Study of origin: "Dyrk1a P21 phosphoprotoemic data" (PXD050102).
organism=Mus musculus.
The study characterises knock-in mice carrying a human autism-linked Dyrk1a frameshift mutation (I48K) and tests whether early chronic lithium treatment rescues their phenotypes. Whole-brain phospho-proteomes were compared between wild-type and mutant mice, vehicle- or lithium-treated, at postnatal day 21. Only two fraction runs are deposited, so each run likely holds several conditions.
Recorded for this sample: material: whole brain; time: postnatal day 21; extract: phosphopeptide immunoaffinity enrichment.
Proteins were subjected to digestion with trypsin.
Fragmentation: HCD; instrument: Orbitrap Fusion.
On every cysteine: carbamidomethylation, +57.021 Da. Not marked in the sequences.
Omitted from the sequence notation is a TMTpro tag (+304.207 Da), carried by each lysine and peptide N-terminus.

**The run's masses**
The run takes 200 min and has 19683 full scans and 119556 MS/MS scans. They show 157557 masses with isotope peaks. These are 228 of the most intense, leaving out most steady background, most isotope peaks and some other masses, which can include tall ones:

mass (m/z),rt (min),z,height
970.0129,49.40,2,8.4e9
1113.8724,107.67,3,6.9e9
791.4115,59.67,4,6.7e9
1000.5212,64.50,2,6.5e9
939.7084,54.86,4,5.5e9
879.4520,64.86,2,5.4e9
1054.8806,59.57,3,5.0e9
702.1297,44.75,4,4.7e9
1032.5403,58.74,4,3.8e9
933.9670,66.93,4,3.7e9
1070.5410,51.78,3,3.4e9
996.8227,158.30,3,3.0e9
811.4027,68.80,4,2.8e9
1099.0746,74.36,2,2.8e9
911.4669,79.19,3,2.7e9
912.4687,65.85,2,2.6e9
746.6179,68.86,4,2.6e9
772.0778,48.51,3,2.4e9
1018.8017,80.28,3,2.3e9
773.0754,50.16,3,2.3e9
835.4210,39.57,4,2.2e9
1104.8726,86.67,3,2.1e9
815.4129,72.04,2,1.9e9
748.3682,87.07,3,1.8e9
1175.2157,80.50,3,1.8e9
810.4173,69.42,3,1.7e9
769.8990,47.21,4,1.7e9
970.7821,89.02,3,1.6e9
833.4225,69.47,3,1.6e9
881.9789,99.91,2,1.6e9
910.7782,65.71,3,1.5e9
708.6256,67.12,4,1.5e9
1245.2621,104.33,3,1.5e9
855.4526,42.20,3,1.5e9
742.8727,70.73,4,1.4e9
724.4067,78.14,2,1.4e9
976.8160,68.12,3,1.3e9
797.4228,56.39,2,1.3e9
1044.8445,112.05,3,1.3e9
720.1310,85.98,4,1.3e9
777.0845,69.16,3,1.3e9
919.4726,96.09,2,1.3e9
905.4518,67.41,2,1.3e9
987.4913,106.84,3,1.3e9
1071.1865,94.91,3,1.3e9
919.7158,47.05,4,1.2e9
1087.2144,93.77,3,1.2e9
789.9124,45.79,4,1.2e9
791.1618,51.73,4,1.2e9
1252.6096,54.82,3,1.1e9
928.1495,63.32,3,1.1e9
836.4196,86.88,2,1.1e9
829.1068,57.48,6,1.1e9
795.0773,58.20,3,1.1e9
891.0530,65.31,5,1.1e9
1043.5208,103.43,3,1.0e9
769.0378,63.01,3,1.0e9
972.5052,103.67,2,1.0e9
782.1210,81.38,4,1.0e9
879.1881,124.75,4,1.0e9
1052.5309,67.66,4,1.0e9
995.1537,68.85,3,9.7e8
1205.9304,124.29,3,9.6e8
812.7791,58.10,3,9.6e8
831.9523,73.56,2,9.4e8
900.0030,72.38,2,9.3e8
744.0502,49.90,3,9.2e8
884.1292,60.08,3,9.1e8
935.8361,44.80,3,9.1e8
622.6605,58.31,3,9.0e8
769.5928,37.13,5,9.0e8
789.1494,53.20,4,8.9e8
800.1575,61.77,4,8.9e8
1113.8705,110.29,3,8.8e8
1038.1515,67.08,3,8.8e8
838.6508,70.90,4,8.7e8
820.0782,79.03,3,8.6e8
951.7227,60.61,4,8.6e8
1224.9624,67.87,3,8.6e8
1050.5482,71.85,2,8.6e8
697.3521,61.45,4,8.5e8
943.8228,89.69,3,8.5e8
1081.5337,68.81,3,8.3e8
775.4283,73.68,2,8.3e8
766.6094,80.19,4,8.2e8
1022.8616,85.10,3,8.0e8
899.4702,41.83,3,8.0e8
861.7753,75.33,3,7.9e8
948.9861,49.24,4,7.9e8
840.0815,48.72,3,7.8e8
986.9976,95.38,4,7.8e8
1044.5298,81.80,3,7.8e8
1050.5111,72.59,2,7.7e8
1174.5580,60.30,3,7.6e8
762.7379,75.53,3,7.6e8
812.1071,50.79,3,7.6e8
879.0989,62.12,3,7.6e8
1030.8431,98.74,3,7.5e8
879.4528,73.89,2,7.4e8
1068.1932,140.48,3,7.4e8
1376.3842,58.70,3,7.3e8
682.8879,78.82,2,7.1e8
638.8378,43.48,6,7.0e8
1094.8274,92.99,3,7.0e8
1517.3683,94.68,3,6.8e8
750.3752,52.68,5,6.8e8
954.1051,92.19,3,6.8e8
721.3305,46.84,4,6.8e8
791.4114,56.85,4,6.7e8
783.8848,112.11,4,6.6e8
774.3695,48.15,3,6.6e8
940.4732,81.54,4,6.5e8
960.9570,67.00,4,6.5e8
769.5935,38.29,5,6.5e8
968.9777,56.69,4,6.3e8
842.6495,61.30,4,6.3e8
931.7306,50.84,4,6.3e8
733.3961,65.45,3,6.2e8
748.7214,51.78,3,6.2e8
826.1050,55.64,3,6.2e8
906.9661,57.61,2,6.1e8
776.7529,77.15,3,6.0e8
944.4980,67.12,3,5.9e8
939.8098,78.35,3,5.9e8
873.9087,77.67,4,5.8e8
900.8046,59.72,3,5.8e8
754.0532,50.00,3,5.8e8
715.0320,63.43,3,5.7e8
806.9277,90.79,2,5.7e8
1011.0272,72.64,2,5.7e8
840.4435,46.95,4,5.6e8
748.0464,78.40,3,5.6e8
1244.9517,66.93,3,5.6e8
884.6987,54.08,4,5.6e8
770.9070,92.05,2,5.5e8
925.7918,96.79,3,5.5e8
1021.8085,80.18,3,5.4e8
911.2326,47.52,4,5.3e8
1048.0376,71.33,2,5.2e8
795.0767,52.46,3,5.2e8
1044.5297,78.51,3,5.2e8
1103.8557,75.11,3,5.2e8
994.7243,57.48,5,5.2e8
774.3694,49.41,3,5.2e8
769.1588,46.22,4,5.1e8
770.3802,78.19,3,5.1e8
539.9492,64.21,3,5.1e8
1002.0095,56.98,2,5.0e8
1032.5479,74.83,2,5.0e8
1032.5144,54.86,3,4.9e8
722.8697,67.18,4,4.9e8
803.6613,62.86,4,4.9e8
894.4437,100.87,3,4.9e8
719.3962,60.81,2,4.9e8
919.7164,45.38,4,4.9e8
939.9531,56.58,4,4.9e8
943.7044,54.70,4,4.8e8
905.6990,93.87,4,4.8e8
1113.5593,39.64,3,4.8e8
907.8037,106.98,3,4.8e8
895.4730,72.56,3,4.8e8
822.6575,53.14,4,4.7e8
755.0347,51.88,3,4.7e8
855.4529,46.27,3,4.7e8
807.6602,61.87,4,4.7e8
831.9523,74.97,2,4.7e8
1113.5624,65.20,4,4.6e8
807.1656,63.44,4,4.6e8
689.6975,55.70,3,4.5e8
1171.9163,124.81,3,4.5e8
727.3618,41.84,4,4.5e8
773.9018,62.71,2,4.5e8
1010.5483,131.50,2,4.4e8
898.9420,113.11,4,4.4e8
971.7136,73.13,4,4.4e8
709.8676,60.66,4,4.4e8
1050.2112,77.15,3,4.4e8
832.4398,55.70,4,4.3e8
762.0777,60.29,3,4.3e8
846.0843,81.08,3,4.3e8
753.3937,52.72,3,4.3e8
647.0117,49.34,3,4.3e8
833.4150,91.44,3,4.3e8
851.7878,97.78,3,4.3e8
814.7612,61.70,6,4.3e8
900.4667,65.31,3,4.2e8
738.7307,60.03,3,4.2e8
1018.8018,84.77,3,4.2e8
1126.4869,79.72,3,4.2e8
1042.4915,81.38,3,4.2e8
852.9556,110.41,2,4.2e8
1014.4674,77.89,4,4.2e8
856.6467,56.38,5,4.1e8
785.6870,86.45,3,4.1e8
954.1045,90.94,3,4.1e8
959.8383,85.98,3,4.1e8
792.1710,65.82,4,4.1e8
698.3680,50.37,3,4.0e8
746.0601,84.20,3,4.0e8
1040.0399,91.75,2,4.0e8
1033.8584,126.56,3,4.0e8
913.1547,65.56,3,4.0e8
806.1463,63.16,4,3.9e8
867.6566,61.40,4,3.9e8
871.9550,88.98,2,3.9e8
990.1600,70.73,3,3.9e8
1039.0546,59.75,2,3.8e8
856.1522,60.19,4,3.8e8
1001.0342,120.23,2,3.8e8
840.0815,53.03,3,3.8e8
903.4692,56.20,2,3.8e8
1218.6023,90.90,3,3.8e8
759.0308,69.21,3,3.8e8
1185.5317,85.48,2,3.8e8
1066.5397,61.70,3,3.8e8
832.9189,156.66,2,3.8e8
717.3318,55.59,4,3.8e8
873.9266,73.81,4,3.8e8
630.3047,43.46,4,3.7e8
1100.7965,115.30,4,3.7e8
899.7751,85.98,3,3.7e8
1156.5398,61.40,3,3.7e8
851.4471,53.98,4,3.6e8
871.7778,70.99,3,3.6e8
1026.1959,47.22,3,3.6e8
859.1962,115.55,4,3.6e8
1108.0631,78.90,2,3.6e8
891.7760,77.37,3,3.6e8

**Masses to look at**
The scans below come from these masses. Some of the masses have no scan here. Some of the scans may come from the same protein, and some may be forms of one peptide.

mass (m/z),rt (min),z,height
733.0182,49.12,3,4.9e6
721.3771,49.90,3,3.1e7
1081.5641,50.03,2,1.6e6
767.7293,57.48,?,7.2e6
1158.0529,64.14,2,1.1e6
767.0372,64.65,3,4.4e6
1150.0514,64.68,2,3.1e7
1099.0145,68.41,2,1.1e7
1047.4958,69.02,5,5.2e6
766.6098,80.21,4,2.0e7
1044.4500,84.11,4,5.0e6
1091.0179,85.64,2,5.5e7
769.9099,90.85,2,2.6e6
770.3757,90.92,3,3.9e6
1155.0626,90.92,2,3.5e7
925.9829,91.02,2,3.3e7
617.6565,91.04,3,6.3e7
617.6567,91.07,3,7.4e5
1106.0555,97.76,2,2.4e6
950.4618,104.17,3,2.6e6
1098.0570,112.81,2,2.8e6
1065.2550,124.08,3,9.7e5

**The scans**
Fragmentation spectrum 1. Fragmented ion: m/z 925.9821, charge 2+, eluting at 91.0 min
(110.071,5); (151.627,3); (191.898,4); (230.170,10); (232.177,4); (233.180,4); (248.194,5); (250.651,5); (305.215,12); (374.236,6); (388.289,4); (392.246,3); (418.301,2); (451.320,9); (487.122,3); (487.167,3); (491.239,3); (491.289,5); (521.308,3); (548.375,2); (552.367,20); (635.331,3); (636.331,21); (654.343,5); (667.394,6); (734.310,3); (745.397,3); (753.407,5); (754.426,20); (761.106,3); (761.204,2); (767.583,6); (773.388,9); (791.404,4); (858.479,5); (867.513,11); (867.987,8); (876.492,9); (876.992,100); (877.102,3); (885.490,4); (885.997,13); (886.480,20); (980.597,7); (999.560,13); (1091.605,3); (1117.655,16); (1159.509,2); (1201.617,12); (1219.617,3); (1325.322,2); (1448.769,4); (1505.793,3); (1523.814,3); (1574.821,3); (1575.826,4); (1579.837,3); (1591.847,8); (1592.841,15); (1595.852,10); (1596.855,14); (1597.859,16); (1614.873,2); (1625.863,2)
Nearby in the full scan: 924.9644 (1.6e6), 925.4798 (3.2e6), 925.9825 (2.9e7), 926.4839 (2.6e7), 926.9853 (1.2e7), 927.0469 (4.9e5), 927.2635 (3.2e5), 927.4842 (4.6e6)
Labelled peaks: 451.320 = y1 +K | 552.367 = y2 +T | 667.394 = y3 +D | 754.426 = y4 +S | 867.513 = y5 +I | 980.597 = y6 +L | 1117.655 = y7 +H | 734.310 = b3 +S[Phospho]FD | 521.308 = b2-98 | 636.331 = b3-98 | 773.388 = b4-98 | 886.480 = b5-98 | 999.560 = b6-98 | 1201.617 = b8-98 | 876.992 = parent-98^2+ | 110.071 = imm H | 305.215 = whole tag
First choice: S[Phospho]FDHLISDTK (99%)
From: Neurofibromin (Nf1, Q04690)

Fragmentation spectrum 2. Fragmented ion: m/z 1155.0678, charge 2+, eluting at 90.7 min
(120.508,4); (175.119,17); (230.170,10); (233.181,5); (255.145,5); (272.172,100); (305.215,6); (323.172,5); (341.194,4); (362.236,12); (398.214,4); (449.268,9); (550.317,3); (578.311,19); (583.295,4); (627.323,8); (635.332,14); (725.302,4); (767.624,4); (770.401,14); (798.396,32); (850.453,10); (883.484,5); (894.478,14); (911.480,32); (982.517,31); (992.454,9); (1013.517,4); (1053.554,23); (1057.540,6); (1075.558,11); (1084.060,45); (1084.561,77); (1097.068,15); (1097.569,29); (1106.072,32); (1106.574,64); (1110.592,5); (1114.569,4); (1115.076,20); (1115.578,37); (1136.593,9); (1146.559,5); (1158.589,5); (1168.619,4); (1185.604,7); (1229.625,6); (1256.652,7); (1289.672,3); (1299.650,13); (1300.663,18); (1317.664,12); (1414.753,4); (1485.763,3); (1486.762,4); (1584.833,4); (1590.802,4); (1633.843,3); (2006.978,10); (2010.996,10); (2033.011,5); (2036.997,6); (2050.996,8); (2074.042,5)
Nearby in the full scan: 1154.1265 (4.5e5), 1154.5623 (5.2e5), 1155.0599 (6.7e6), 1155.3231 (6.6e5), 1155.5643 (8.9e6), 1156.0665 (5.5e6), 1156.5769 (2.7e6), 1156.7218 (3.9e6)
Labelled peaks: 175.119 = y1 +R | 272.172 = y2 +P | 725.302 = y6 | 992.454 = y9 +PAV | 362.236 = b1 +G | 449.268 = b2 +S | 578.311 = b3 +E | 635.332 = b4 +G | 798.396 = b5 +Y | 911.480 = b6 +L | 982.517 = b7 +A | 1053.554 = b8 +A | 1317.664 = b10 +TY | 1485.763 = b12 +PA | 1584.833 = b13 +V | 255.145 = y2-17 | 341.194 = y3-98 | 627.323 = y6-98 | 894.478 = y9-98 | 1057.540 = y10-98 | 1158.589 = y11-98 | 1229.625 = y12-98 | 1300.663 = y13-98 | 1633.843 = y16-98 | 1136.593 = b9-18 | 1299.650 = b10-18 | 550.317 = a3 | 770.401 = a5 | 883.484 = a6 | 1289.672 = a10 | 1106.072 = parent-98^2+ | 305.215 = whole tag | 1106.574 = parent-98^2+ isotope | 1486.762 = b12 isotope
First choice: GSEGYLAATYPAVGQTS[Phospho]PR (98%)
From: Neurofibromin (Nf1, Q04690)

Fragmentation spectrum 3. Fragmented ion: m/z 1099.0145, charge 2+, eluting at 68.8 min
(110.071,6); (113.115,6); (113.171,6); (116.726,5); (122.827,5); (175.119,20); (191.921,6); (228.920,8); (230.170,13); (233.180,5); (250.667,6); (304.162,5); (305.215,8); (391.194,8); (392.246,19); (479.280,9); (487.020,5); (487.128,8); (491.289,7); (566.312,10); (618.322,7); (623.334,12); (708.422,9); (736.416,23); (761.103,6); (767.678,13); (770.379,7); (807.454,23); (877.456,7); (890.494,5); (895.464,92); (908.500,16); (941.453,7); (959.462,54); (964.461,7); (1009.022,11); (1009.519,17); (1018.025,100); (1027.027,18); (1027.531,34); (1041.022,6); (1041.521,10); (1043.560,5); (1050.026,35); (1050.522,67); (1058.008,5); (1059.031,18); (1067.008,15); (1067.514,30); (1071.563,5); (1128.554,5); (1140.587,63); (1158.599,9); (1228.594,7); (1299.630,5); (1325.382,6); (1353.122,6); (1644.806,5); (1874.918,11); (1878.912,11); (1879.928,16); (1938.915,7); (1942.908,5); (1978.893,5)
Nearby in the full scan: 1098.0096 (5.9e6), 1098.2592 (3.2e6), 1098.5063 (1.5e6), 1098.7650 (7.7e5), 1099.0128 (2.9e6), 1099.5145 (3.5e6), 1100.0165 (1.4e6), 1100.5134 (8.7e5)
Labelled peaks: 175.119 = y1 +R | 304.162 = y2 +E | 391.194 = y3 +S | 618.322 = y6 +GAV | 959.462 = y9 +PPM[Oxidation] | 392.246 = b1 +S | 479.280 = b2 +S | 566.312 = b3 +S | 623.334 = b4 +G | 736.416 = b5 +L | 807.454 = b6 +A | 908.500 = b7 +T | 1071.563 = b8 +Y | 895.464 = y9-64 | 941.453 = y9-18 | 890.494 = b7-18 | 1140.587 = b9-98 | 708.422 = a5 | 1050.026 = parent-98^2+ | 1067.008 = parent-64^2+ | 305.215 = whole tag | 1050.522 = parent-98^2+ isotope | 1067.514 = parent-64^2+ isotope
First choice: SSSGLATYS[Phospho]PPM[Oxidation]GAVSER (99%)
From: Neurofibromin (Nf1, Q04690)

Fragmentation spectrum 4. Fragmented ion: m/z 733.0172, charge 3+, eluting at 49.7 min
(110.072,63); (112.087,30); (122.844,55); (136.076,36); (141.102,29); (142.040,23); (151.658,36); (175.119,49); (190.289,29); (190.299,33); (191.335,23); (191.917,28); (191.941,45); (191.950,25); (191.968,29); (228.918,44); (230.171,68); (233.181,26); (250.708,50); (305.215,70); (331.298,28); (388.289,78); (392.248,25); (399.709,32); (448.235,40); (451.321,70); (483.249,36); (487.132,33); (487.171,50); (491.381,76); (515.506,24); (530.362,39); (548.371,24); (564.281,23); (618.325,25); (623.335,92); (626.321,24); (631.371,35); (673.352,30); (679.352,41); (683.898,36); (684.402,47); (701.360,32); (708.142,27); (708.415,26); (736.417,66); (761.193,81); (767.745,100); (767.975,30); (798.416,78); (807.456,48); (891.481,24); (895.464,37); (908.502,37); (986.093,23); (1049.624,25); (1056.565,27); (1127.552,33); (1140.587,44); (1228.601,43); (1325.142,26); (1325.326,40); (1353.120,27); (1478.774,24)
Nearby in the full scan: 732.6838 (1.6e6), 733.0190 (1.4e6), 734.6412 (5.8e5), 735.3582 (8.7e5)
The same neutral mass as scan 3, in a different charge state, but 19 min earlier. Recurring here: that scan's b1, b4, b5, b6, b7, y1 and y6.
Labelled peaks: 175.119 = y1 +R | 618.325 = y6 | 392.248 = b1 +S | 623.335 = b4 +SSG | 736.417 = b5 +L | 807.456 = b6 +A | 908.502 = b7 +T | 701.360 = y7-64 | 798.416 = y8-64 | 895.464 = y9-64 | 1140.587 = b9-98 | 112.087 = imm R-17 | 136.076 = imm Y | 305.215 = whole tag
First choice: SSSGLATYS[Phospho]PPM[Oxidation]GAVSER (85%)
From: Neurofibromin (Nf1, Q04690)

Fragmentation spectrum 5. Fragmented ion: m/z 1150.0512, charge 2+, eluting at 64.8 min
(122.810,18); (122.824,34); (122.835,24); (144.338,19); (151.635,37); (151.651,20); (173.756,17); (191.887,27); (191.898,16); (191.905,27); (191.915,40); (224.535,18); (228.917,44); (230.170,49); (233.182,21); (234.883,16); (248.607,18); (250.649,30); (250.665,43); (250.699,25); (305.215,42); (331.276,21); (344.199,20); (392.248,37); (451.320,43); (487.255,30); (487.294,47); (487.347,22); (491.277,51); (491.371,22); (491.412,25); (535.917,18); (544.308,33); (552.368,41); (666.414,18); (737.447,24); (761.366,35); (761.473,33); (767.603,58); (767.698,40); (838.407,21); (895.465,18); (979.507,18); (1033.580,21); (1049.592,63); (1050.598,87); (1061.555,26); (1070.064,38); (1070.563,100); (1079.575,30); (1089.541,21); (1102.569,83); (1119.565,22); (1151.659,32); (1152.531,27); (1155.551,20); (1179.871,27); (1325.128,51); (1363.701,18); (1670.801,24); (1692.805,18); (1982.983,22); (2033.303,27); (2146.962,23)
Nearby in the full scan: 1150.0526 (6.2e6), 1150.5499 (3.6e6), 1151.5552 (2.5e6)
Labelled peaks: 451.320 = y1 +K | 552.368 = y2 +T | 666.414 = y3 +N | 737.447 = y4 +A | 1049.592 = y7 +PSQ | 392.248 = b1 +S | 1363.701 = y10-18 | 1152.531 = b8-98 | 305.215 = whole tag
First choice: SMS[Phospho]LDM[Oxidation]GQPSQANTK (80%); alternatively SM[Oxidation]S[Phospho]LDMGQPSQANTK (10%)
From: Neurofibromin (Nf1, Q04690)

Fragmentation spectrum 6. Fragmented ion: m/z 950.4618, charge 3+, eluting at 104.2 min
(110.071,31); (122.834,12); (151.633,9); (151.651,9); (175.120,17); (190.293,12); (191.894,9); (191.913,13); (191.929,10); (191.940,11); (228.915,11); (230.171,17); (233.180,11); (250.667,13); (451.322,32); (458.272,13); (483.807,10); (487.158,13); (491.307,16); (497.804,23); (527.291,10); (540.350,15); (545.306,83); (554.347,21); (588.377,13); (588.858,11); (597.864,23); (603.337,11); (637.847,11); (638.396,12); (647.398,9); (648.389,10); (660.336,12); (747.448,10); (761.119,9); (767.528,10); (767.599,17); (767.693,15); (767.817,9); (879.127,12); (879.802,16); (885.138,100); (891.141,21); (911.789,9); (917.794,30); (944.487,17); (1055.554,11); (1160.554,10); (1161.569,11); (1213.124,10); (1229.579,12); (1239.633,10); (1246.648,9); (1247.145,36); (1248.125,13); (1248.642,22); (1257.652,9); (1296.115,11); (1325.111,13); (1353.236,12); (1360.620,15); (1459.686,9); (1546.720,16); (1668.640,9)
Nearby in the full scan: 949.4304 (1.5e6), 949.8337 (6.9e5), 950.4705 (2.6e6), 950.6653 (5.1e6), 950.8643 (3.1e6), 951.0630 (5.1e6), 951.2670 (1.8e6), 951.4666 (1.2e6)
Labelled peaks: 175.120 = y1 +R | 458.272 = y4 +PVS | 545.306 = y5 +S | 660.336 = y6 +D | 944.487 = y9 +GNI | 1160.554 = y11 +SE | 603.337 = b5^2+ | 527.291 = y5-18 | 1229.579 = y12-98 | 1360.620 = y13-98 | 1459.686 = y14-98 | 1546.720 = y15-98 | 497.804 = b4-98^2+ | 554.347 = b5-98^2+ | 597.864 = b6-98^2+ | 637.847 = b6-18^2+ | 647.398 = b7-98^2+ | 917.794 = parent-98^3+
First choice: KGS[Phospho]MISVMS[Phospho]SEGNIDSPVSR (95%); alternatively KGS[Phospho]MISVMSS[Phospho]EGNIDSPVSR (5%)
From: Neurofibromin (Nf1, Q04690)

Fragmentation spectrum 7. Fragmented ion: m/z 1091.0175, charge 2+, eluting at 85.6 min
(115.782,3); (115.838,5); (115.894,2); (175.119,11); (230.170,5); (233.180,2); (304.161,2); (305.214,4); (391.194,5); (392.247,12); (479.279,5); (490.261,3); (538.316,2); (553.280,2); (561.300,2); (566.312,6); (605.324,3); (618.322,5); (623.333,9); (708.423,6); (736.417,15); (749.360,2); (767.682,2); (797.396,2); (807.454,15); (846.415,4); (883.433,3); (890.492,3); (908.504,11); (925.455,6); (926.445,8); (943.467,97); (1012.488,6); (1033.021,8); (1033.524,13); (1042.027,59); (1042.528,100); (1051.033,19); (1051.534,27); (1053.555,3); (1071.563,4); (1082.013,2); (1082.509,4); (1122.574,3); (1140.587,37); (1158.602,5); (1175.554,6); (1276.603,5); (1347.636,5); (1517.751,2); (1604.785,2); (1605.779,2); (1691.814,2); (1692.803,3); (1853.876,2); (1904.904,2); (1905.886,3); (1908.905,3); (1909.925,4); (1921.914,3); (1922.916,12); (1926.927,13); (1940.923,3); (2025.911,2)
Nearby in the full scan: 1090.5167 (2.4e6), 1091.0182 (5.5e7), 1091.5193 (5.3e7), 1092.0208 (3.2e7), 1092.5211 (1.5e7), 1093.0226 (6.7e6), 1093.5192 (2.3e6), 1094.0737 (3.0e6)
Relative to scan 3, the neutral mass is about 15.99 Da lighter. The peaks in common include that scan's b5, b6, b7, b8, y1, y2, y3 and y6. Shifted by that mass: that scan's y9 to 943.467.
Labelled peaks: 175.119 = y1 +R | 304.161 = y2 +E | 391.194 = y3 +S | 490.261 = y4 +V | 561.300 = y5 +A | 618.322 = y6 +G | 749.360 = y7 +M | 846.415 = y8 +P | 943.467 = y9 +P | 392.247 = b1 +S | 479.279 = b2 +S | 566.312 = b3 +S | 623.333 = b4 +G | 736.417 = b5 +L | 807.454 = b6 +A | 908.504 = b7 +T | 1071.563 = b8 +Y | 925.455 = y9-18 | 926.445 = y9-17 | 1012.488 = y10-98 | 1175.554 = y11-98 | 1276.603 = y12-98 | 1347.636 = y13-98 | 1517.751 = y15-98 | 1604.785 = y16-98 | 1691.814 = y17-98 | 605.324 = b4-18 | 890.492 = b7-18 | 1053.555 = b8-18 | 1140.587 = b9-98 | 538.316 = a3 | 708.423 = a5 | 1042.027 = parent-98^2+ | 1082.013 = parent-18^2+ | 1082.509 = parent-17^2+ | 553.280 = int. PPMGAV | 305.214 = whole tag | 1042.528 = parent-98^2+ isotope | 1605.779 = y16-98 isotope | 1692.803 = y17-98 isotope
First choice: SSSGLATYS[Phospho]PPMGAVSER (99%)
From: Neurofibromin (Nf1, Q04690)

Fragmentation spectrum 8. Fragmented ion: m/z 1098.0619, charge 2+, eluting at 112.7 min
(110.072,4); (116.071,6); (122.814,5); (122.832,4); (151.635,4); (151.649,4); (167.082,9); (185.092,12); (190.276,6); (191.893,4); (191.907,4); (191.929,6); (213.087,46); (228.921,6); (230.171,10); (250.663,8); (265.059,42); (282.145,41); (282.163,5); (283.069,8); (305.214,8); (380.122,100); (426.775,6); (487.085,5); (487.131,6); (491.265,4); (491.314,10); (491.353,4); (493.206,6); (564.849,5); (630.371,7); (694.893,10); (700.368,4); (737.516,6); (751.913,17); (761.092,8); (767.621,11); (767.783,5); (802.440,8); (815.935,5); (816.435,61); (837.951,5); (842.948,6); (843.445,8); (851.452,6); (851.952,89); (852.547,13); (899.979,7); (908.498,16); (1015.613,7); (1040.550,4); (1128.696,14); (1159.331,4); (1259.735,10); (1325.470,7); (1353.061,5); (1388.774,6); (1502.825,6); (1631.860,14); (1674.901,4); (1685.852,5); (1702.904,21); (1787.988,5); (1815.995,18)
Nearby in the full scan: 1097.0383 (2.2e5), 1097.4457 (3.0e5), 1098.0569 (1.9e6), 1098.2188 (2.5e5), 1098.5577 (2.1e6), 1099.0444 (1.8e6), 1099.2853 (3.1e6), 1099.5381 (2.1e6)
Labelled peaks: 116.071 = y1 +P | 283.069 = y2 +S[Phospho] | 380.122 = y3 +P | 493.206 = y4 +L | 737.516 = b1 +K | 852.547 = b2 +D | 1015.613 = b3 +Y | 1128.696 = b4 +L | 1259.735 = b5 +M | 1388.774 = b6 +E | 694.893 = b6^2+ | 1502.825 = b7 +N | 751.913 = b7^2+ | 1631.860 = b8 +E | 816.435 = b8^2+ | 1702.904 = b9 +A | 851.952 = b9^2+ | 1815.995 = b10 +L | 908.498 = b10^2+ | 185.092 = y2-98 | 265.059 = y2-18 | 282.145 = y3-98 | 1685.852 = b9-17 | 842.948 = b9-18^2+ | 843.445 = b9-17^2+ | 899.979 = b10-17^2+ | 1674.901 = a9 | 1787.988 = a10 | 305.214 = whole tag
First choice: KDYLMENEALPS[Phospho]P (90%)
From: Solute carrier family 35 member D3 (Slc35d3, Q8BGF8)

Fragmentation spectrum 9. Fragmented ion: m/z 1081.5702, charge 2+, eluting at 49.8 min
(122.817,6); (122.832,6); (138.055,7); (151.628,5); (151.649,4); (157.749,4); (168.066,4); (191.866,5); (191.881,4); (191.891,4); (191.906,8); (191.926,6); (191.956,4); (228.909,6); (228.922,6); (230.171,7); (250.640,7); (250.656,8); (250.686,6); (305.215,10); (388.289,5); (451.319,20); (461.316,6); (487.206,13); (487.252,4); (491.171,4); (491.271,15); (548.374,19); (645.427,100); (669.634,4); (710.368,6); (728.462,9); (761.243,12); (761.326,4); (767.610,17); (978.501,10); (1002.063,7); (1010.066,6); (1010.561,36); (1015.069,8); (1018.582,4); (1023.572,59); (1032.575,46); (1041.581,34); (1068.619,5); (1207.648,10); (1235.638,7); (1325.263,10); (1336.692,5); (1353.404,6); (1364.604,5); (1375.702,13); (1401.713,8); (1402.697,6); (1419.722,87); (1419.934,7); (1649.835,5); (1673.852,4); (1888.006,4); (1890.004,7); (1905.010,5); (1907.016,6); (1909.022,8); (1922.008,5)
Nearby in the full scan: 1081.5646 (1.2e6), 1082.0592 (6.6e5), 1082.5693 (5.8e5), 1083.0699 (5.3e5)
Labelled peaks: 451.319 = y1 +K | 548.374 = y2 +P | 645.427 = y3 +P | 461.316 = b1 +R | 978.501 = b5 | 1235.638 = b8 +SGI | 1336.692 = b9 +T | 728.462 = y4-98 | 1419.722 = b10-98 | 710.368 = b10-98^2+ | 1207.648 = a8 | 1032.575 = parent-98^2+ | 305.215 = whole tag
First choice: RQEMESGITT[Phospho]PPK (99%)
From: Neurofibromin (Nf1, Q04690)

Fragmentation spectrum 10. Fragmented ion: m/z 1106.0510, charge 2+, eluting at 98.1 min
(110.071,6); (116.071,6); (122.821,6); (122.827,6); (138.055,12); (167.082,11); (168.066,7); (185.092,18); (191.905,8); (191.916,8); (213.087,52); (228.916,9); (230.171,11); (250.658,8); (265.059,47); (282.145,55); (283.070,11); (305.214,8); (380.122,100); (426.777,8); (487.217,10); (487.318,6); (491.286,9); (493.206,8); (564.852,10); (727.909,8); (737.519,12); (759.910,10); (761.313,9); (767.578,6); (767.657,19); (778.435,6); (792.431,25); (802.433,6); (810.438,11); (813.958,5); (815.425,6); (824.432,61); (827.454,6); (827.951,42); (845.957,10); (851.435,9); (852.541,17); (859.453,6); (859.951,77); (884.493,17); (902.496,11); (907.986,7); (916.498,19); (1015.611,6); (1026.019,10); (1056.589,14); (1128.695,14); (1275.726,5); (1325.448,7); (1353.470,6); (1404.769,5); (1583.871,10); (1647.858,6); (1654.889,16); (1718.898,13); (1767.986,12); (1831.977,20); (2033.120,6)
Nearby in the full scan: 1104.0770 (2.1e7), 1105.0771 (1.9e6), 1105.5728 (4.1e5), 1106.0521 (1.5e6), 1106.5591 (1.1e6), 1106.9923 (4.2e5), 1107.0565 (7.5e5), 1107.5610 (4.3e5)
Compared with scan 8, the neutral mass is about 15.98 Da heavier. Recurring here: that scan's b1, b2, b3, b4, y1, y2, y3 and y4. Shifted by that mass, divided by the ion's charge: scan 8's b5 to 1275.726, b6 to 1404.769, b7^2+ to 759.910, b8 to 1647.858, b8^2+ to 824.432.
Labelled peaks: 116.071 = y1 +P | 283.070 = y2 +S[Phospho] | 380.122 = y3 +P | 493.206 = y4 +L | 737.519 = b1 +K | 852.541 = b2 +D | 1015.611 = b3 +Y | 1128.695 = b4 +L | 1275.726 = b5 +M[Oxidation] | 1404.769 = b6 +E | 759.910 = b7^2+ +N | 1647.858 = b8 +E | 824.432 = b8^2+ | 1718.898 = b9 +A | 859.951 = b9^2+ | 1831.977 = b10 +L | 916.498 = b10^2+ | 185.092 = y2-98 | 265.059 = y2-18 | 282.145 = y3-98 | 815.425 = b8-18^2+ | 1654.889 = b9-64 | 851.435 = b9-17^2+ | 1767.986 = b10-64 | 907.986 = b10-17^2+ | 305.214 = whole tag
First choice: KDYLM[Oxidation]ENEALPS[Phospho]P (99%)
From: Solute carrier family 35 member D3 (Slc35d3, Q8BGF8)

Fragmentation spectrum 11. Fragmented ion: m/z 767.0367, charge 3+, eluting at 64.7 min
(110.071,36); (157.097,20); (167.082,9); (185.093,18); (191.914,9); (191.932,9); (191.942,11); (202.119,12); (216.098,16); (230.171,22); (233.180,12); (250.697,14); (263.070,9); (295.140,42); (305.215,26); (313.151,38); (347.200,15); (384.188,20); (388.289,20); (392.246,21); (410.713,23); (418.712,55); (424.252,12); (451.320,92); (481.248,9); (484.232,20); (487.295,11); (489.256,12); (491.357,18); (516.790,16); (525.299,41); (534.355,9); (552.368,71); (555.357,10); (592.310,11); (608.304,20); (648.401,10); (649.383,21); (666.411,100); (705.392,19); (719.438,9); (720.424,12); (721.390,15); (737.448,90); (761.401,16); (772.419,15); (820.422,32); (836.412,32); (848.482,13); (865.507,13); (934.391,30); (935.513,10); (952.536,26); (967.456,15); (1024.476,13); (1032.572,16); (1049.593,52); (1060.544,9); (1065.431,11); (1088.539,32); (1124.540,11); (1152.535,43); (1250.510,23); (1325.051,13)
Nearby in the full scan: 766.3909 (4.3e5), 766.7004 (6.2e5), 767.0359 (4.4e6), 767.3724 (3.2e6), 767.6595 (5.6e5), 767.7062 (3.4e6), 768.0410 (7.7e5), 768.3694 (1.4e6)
Labelled peaks: 451.320 = y1 +K | 552.368 = y2 +T | 666.411 = y3 +N | 737.448 = y4 +A | 865.507 = y5 +Q | 952.536 = y6 +S | 1049.593 = y7 +P | 525.299 = y7^2+ | 392.246 = b1 +S | 934.391 = b5 | 1065.431 = b6 +M | 1250.510 = b8 +GQ | 534.355 = y2-18 | 648.401 = y3-18 | 649.383 = y3-17 | 719.438 = y4-18 | 720.424 = y4-17 | 848.482 = y5-17 | 424.252 = y5-18^2+ | 935.513 = y6-17 | 1032.572 = y7-17 | 516.790 = y7-17^2+ | 608.304 = b3-98 | 721.390 = b4-98 | 836.412 = b5-98 | 967.456 = b6-98 | 1024.476 = b7-98 | 1152.535 = b8-98 | 157.097 = int. PS-28 | 167.082 = int. PS-18 | 185.093 = int. PS | 216.098 = int. SQ | 295.140 = int. QPS-18 | 313.151 = int. QPS | 384.188 = int. PSQA | 305.215 = whole tag
First choice: SM[Oxidation]S[Phospho]LDMGQPSQANTK (90%); alternatively S[Phospho]M[Oxidation]SLDMGQPSQANTK (5%)
From: Neurofibromin (Nf1, Q04690)

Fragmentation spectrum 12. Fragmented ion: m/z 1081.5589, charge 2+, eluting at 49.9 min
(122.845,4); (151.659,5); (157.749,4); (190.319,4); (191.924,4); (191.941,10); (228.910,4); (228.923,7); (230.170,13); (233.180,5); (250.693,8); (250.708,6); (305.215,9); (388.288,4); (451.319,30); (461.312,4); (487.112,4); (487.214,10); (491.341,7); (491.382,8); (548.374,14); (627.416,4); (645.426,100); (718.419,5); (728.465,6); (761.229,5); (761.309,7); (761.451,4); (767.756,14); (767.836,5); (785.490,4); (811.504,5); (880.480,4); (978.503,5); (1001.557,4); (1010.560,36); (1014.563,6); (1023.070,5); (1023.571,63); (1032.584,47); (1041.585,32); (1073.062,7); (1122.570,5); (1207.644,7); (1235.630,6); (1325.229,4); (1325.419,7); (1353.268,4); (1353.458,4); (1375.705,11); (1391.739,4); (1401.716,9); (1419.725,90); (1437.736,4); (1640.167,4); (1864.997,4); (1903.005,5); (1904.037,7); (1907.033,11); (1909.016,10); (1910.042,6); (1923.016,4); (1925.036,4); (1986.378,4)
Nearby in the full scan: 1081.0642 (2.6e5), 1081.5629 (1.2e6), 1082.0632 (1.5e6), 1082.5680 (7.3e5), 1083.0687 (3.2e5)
Same precursor as scan 9 and at about the same time. The peaks in common include that scan's b1, b5, b8, y1, y2 and y3.
Labelled peaks: 451.319 = y1 +K | 548.374 = y2 +P | 645.426 = y3 +P | 461.312 = b1 +R | 718.419 = b3 +QE | 978.503 = b5 +ME | 1122.570 = b7 +SG | 1235.630 = b8 +I | 627.416 = y3-18 | 728.465 = y4-98 | 1419.725 = b10-98 | 1207.644 = a8 | 1032.584 = parent-98^2+ | 1073.062 = parent-17^2+ | 305.215 = whole tag
First choice: RQEMESGITT[Phospho]PPK (95%)
From: Neurofibromin (Nf1, Q04690)

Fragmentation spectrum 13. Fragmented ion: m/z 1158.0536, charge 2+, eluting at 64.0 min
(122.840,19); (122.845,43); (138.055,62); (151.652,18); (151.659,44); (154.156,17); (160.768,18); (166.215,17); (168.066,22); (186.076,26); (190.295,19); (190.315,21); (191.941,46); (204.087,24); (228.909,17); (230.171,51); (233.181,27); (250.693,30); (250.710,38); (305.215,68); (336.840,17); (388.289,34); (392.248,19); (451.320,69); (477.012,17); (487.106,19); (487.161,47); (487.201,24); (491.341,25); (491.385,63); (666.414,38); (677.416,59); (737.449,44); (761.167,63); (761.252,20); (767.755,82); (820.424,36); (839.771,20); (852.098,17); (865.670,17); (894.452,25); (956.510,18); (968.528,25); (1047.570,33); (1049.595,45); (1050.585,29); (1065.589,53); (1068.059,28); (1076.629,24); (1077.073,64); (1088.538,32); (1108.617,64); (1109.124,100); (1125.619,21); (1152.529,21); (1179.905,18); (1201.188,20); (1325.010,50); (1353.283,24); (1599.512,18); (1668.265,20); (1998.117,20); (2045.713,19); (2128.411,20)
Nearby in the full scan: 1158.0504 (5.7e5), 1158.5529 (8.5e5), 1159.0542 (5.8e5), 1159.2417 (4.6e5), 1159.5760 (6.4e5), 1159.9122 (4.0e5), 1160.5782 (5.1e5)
Against scan 11, this peptide measures about 16.00 Da heavier. Shared peaks include scan 11's b1, y1, y3, y4 and y7.
Labelled peaks: 451.320 = y1 +K | 666.414 = y3 +NT | 737.449 = y4 +A | 1049.595 = y7 +PSQ | 392.248 = b1 +S | 305.215 = whole tag
First choice: SM[Oxidation]S[Phospho]LDM[Oxidation]GQPSQANTK (75%); alternatively SMS[Phospho]LDM[Oxidation]GQP[Oxidation]SQANTK (5%)
From: Neurofibromin (Nf1, Q04690)

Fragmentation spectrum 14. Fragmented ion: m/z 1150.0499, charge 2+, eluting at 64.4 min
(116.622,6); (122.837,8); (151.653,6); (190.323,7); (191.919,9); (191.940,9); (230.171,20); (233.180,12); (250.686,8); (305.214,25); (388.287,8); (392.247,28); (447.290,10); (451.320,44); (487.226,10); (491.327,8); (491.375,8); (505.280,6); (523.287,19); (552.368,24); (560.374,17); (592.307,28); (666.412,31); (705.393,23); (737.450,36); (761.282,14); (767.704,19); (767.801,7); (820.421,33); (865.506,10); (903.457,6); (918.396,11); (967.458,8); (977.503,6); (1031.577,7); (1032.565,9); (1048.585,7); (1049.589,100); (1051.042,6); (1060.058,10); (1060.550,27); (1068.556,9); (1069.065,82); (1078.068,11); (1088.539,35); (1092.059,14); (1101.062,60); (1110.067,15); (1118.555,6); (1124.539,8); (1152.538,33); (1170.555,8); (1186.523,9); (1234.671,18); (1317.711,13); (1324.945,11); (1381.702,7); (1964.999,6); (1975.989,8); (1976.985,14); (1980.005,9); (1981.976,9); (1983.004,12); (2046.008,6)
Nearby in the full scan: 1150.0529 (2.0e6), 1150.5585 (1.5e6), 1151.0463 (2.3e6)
Same neutral mass as scan 11, at another charge and at about the same time. A modification may sit on another residue here, which would move the fragments between the two sites. The peaks in common include scan 11's b1, y1, y2, y3, y4, y5 and y7.
Labelled peaks: 451.320 = y1 +K | 552.368 = y2 +T | 666.412 = y3 +N | 737.450 = y4 +A | 865.506 = y5 +Q | 1049.589 = y7 +PS | 1234.671 = y9 +GQ | 1381.702 = y10 +M[Oxidation] | 392.247 = b1 +S | 523.287 = b2 +M | 918.396 = b5 +S[Phospho]LD | 1031.577 = y7-18 | 1032.565 = y7-17 | 1317.711 = y10-64 | 505.280 = b2-18 | 592.307 = b3-98 | 705.393 = b4-98 | 820.421 = b5-98 | 967.458 = b6-98 | 1152.538 = b8-98 | 1101.062 = parent-98^2+ | 305.214 = whole tag
First choice: SMS[Phospho]LDM[Oxidation]GQPSQANTK (99%)
From: Neurofibromin (Nf1, Q04690)

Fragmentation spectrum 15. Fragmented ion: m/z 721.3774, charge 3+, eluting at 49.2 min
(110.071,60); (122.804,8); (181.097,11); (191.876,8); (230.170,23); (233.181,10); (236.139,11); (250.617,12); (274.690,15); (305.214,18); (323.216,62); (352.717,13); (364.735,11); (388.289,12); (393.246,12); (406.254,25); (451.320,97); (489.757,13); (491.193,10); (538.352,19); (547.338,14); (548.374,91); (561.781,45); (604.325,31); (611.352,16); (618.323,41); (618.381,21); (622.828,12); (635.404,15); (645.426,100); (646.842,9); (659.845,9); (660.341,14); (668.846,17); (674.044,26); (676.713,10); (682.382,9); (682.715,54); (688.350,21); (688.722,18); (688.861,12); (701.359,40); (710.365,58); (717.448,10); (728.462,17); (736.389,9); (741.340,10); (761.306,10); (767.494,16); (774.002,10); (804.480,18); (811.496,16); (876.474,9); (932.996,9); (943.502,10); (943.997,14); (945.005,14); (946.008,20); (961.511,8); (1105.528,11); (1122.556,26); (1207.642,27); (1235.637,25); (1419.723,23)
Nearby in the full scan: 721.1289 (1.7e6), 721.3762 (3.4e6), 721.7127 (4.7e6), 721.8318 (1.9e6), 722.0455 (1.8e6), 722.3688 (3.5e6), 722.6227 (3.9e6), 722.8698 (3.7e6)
Same neutral mass as scan 12, at another charge. Recurring here: scan 12's b7, b8, y1, y2 and y3.
Labelled peaks: 451.320 = y1 +K | 548.374 = y2 +P | 274.690 = y2^2+ | 645.426 = y3 +P | 323.216 = y3^2+ | 489.757 = b5^2+ | 1122.556 = b7 +SG | 561.781 = b7^2+ | 1235.637 = b8 +I | 618.323 = b8^2+ | 668.846 = b9^2+ +T | 728.462 = y4-98 | 364.735 = y4-98^2+ | 1105.528 = b7-17 | 659.845 = b9-18^2+ | 1419.723 = b10-98 | 710.365 = b10-98^2+ | 1207.642 = a8 | 688.722 = parent-98^3+ | 305.214 = whole tag | 660.341 = b9-18^2+ isotope
First choice: RQEMESGITT[Phospho]PPK (99%)
From: Neurofibromin (Nf1, Q04690)

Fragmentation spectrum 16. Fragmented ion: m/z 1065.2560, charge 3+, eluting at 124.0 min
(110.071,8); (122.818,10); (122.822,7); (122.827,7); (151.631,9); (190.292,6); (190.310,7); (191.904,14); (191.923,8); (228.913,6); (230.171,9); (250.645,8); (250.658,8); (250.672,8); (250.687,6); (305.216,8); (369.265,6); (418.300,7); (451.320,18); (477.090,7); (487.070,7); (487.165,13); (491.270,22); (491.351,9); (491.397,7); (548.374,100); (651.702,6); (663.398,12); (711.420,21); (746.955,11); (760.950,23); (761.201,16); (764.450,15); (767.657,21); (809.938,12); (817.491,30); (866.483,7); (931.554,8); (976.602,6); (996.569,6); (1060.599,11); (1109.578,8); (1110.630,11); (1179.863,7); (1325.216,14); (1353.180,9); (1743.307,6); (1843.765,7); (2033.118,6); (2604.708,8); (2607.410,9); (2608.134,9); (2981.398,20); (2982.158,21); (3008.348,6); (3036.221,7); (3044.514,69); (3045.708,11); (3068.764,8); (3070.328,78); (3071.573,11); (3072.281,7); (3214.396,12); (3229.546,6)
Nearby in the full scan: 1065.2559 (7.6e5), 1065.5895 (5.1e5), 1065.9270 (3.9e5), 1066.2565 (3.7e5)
Labelled peaks: 451.320 = y1 +K | 548.374 = y2 +P | 663.398 = y3 +D | 764.450 = y4 +T | 976.602 = y6 +VL | 369.265 = b1^2+ +K | 809.938 = b9^2+ | 866.483 = b10^2+ +L | 1109.578 = b14^2+ | 711.420 = b8-98^2+ | 760.950 = b9-98^2+ | 817.491 = b10-98^2+ | 931.554 = b12-98^2+ | 1060.599 = b14-98^2+ | 305.216 = whole tag
First choice: KVSVSES[Phospho]NVLLDEEVLTDPK (50%); alternatively KVSVS[Phospho]ESNVLLDEEVLTDPK (35%); alternatively KVS[Phospho]VSESNVLLDEEVLTDPK (15%)
From: Neurofibromin (Nf1, Q04690)

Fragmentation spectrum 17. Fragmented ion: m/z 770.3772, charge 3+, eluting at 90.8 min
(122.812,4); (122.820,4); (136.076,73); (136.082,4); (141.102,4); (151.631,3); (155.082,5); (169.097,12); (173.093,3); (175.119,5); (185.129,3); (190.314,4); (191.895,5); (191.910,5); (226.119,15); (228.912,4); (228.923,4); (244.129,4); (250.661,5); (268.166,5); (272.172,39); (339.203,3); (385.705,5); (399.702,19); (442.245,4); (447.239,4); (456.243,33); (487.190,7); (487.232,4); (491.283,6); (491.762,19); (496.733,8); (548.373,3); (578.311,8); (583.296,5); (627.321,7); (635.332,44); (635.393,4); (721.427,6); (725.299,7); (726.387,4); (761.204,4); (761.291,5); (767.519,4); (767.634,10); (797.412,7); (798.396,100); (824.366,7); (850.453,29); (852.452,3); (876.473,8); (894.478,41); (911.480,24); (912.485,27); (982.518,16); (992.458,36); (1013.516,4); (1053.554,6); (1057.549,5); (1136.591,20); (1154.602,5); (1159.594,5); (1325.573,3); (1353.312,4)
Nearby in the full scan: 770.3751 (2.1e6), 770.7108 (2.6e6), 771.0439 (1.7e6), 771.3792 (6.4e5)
Same neutral mass as scan 2, at another charge and at about the same time. Shared peaks include scan 2's b5, b6, b7, b8, y1, y2, y6 and y9.
Labelled peaks: 175.119 = y1 +R | 272.172 = y2 +P | 725.299 = y6 | 824.366 = y7 +V | 992.458 = y9 +PA | 496.733 = y9^2+ | 578.311 = b3 +GSE | 635.332 = b4 +G | 798.396 = b5 +Y | 911.480 = b6 +L | 982.518 = b7 +A | 1053.554 = b8 +A | 1154.602 = b9 +T | 442.245 = y4-98 | 627.321 = y6-98 | 726.387 = y7-98 | 894.478 = y9-98 | 1057.549 = y10-98 | 1136.591 = b9-18 | 141.102 = int. PA-28 | 155.082 = int. AT-18 | 169.097 = int. PA | 173.093 = int. AT | 185.129 = int. LA | 226.119 = int. AAT-18 | 244.129 = int. AAT | 268.166 = int. PAV | 136.076 = imm Y | 912.485 = b6 isotope
First choice: GSEGYLAATYPAVGQTS[Phospho]PR (95%)
From: Neurofibromin (Nf1, Q04690)

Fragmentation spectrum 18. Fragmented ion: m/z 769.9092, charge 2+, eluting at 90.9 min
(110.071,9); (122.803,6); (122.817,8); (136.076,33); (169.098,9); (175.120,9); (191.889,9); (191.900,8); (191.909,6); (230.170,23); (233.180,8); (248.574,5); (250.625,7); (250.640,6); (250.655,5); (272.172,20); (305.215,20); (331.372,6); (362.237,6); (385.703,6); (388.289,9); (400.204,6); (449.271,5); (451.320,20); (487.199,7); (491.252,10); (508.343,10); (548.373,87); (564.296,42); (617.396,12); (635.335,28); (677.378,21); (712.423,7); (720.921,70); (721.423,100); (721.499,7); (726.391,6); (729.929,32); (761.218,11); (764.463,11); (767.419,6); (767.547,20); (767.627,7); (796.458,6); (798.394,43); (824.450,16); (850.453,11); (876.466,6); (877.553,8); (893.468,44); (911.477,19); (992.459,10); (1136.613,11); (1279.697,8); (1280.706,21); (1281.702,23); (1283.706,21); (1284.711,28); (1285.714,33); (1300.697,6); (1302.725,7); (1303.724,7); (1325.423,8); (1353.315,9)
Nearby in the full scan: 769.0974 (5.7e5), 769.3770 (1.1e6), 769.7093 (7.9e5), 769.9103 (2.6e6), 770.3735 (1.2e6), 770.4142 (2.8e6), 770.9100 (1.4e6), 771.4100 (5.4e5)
Labelled peaks: 451.320 = y1 +K | 548.373 = y2 +P | 362.237 = b1 +G | 449.271 = b2 +S | 564.296 = b3 +D | 677.378 = b4 +L | 824.450 = b5 +F | 617.396 = y3-98 | 764.463 = y4-98 | 877.553 = y5-98 | 893.468 = b6-98 | 796.458 = a5 | 720.921 = parent-98^2+ | 305.215 = whole tag | 721.423 = parent-98^2+ isotope
First choice: GSDLFS[Phospho]PK (99%)
From: Vacuolar protein sorting-associated protein 45 (Vps45, P97390)

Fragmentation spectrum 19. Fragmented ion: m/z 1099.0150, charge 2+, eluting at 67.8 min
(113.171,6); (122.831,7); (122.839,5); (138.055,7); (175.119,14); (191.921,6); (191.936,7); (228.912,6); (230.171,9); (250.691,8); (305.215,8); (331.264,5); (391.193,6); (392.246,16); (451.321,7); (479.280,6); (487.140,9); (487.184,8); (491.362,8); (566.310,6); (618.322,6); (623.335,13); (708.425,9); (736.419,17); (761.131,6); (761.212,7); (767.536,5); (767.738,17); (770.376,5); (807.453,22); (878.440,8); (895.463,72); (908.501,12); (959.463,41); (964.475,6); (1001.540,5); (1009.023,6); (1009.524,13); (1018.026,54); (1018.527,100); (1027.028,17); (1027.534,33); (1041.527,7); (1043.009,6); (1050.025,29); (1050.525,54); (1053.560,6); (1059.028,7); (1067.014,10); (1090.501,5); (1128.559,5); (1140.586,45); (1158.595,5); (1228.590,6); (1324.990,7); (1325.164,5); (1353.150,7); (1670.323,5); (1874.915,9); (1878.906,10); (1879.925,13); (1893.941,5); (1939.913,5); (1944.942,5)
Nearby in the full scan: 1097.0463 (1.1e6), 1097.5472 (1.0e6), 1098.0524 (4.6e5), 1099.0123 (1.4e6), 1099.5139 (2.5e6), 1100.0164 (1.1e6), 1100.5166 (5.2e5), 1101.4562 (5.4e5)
The same precursor as scan 3. The peaks in common include that scan's b4, b5, b6, b7, y1, y3, y6 and y9.
Labelled peaks: 175.119 = y1 +R | 391.193 = y3 +SE | 618.322 = y6 +GAV | 959.463 = y9 +PPM[Oxidation] | 392.246 = b1 +S | 479.280 = b2 +S | 566.310 = b3 +S | 623.335 = b4 +G | 736.419 = b5 +L | 807.453 = b6 +A | 908.501 = b7 +T | 895.463 = y9-64 | 1053.560 = b8-18 | 1140.586 = b9-98 | 708.425 = a5 | 1050.025 = parent-98^2+ | 1067.014 = parent-64^2+ | 1090.501 = parent-17^2+ | 305.215 = whole tag | 1050.525 = parent-98^2+ isotope
First choice: SSSGLATYS[Phospho]PPM[Oxidation]GAVSER (99%)
From: Neurofibromin (Nf1, Q04690)

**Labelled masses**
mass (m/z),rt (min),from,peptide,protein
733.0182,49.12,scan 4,SSSGLATYS[Phospho]PPM[Oxidation]GAVSER,Nf1
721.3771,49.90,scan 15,RQEMESGITT[Phospho]PPK,Nf1
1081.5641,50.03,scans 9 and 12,RQEMESGITT[Phospho]PPK,Nf1
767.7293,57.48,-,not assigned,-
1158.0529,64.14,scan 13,SM[Oxidation]S[Phospho]LDM[Oxidation]GQPSQANTK (site uncertain),Nf1
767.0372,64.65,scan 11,SM[Oxidation]S[Phospho]LDMGQPSQANTK (site uncertain),Nf1
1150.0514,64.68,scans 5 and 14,SMS[Phospho]LDM[Oxidation]GQPSQANTK,Nf1
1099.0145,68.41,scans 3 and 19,SSSGLATYS[Phospho]PPM[Oxidation]GAVSER,Nf1
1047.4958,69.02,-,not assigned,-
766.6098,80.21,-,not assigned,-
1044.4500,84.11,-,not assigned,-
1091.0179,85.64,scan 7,SSSGLATYS[Phospho]PPMGAVSER,Nf1
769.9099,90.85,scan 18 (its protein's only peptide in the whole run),GSDLFS[Phospho]PK,Vps45 (rests on one peptide)
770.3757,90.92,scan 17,GSEGYLAATYPAVGQTS[Phospho]PR,Nf1
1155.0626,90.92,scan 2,GSEGYLAATYPAVGQTS[Phospho]PR,Nf1
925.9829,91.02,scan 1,S[Phospho]FDHLISDTK,Nf1
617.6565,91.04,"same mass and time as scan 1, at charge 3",S[Phospho]FDHLISDTK,Nf1
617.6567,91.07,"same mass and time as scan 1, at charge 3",S[Phospho]FDHLISDTK,Nf1
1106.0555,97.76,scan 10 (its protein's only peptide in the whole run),KDYLM[Oxidation]ENEALPS[Phospho]P,Slc35d3 (rests on one peptide)
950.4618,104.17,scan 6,KGS[Phospho]MISVMS[Phospho]SEGNIDSPVSR (site uncertain),Nf1
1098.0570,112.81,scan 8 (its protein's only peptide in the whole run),KDYLMENEALPS[Phospho]P,Slc35d3 (rests on one peptide)
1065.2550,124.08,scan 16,KVSVSES[Phospho]NVLLDEEVLTDPK (site uncertain),Nf1

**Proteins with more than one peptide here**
- Scans 1, 2, 3, 4, 5, 6, 7, 9, 11, 12, 13, 14, 15, 16, 17 and 19: 7 peptides of Neurofibromin (Nf1, Q04690). These scans cover residues 858-895, 2501-2519, 2523-2537, 2545-2554, 2558-2570 and 2597-2616 of its 2841 residues.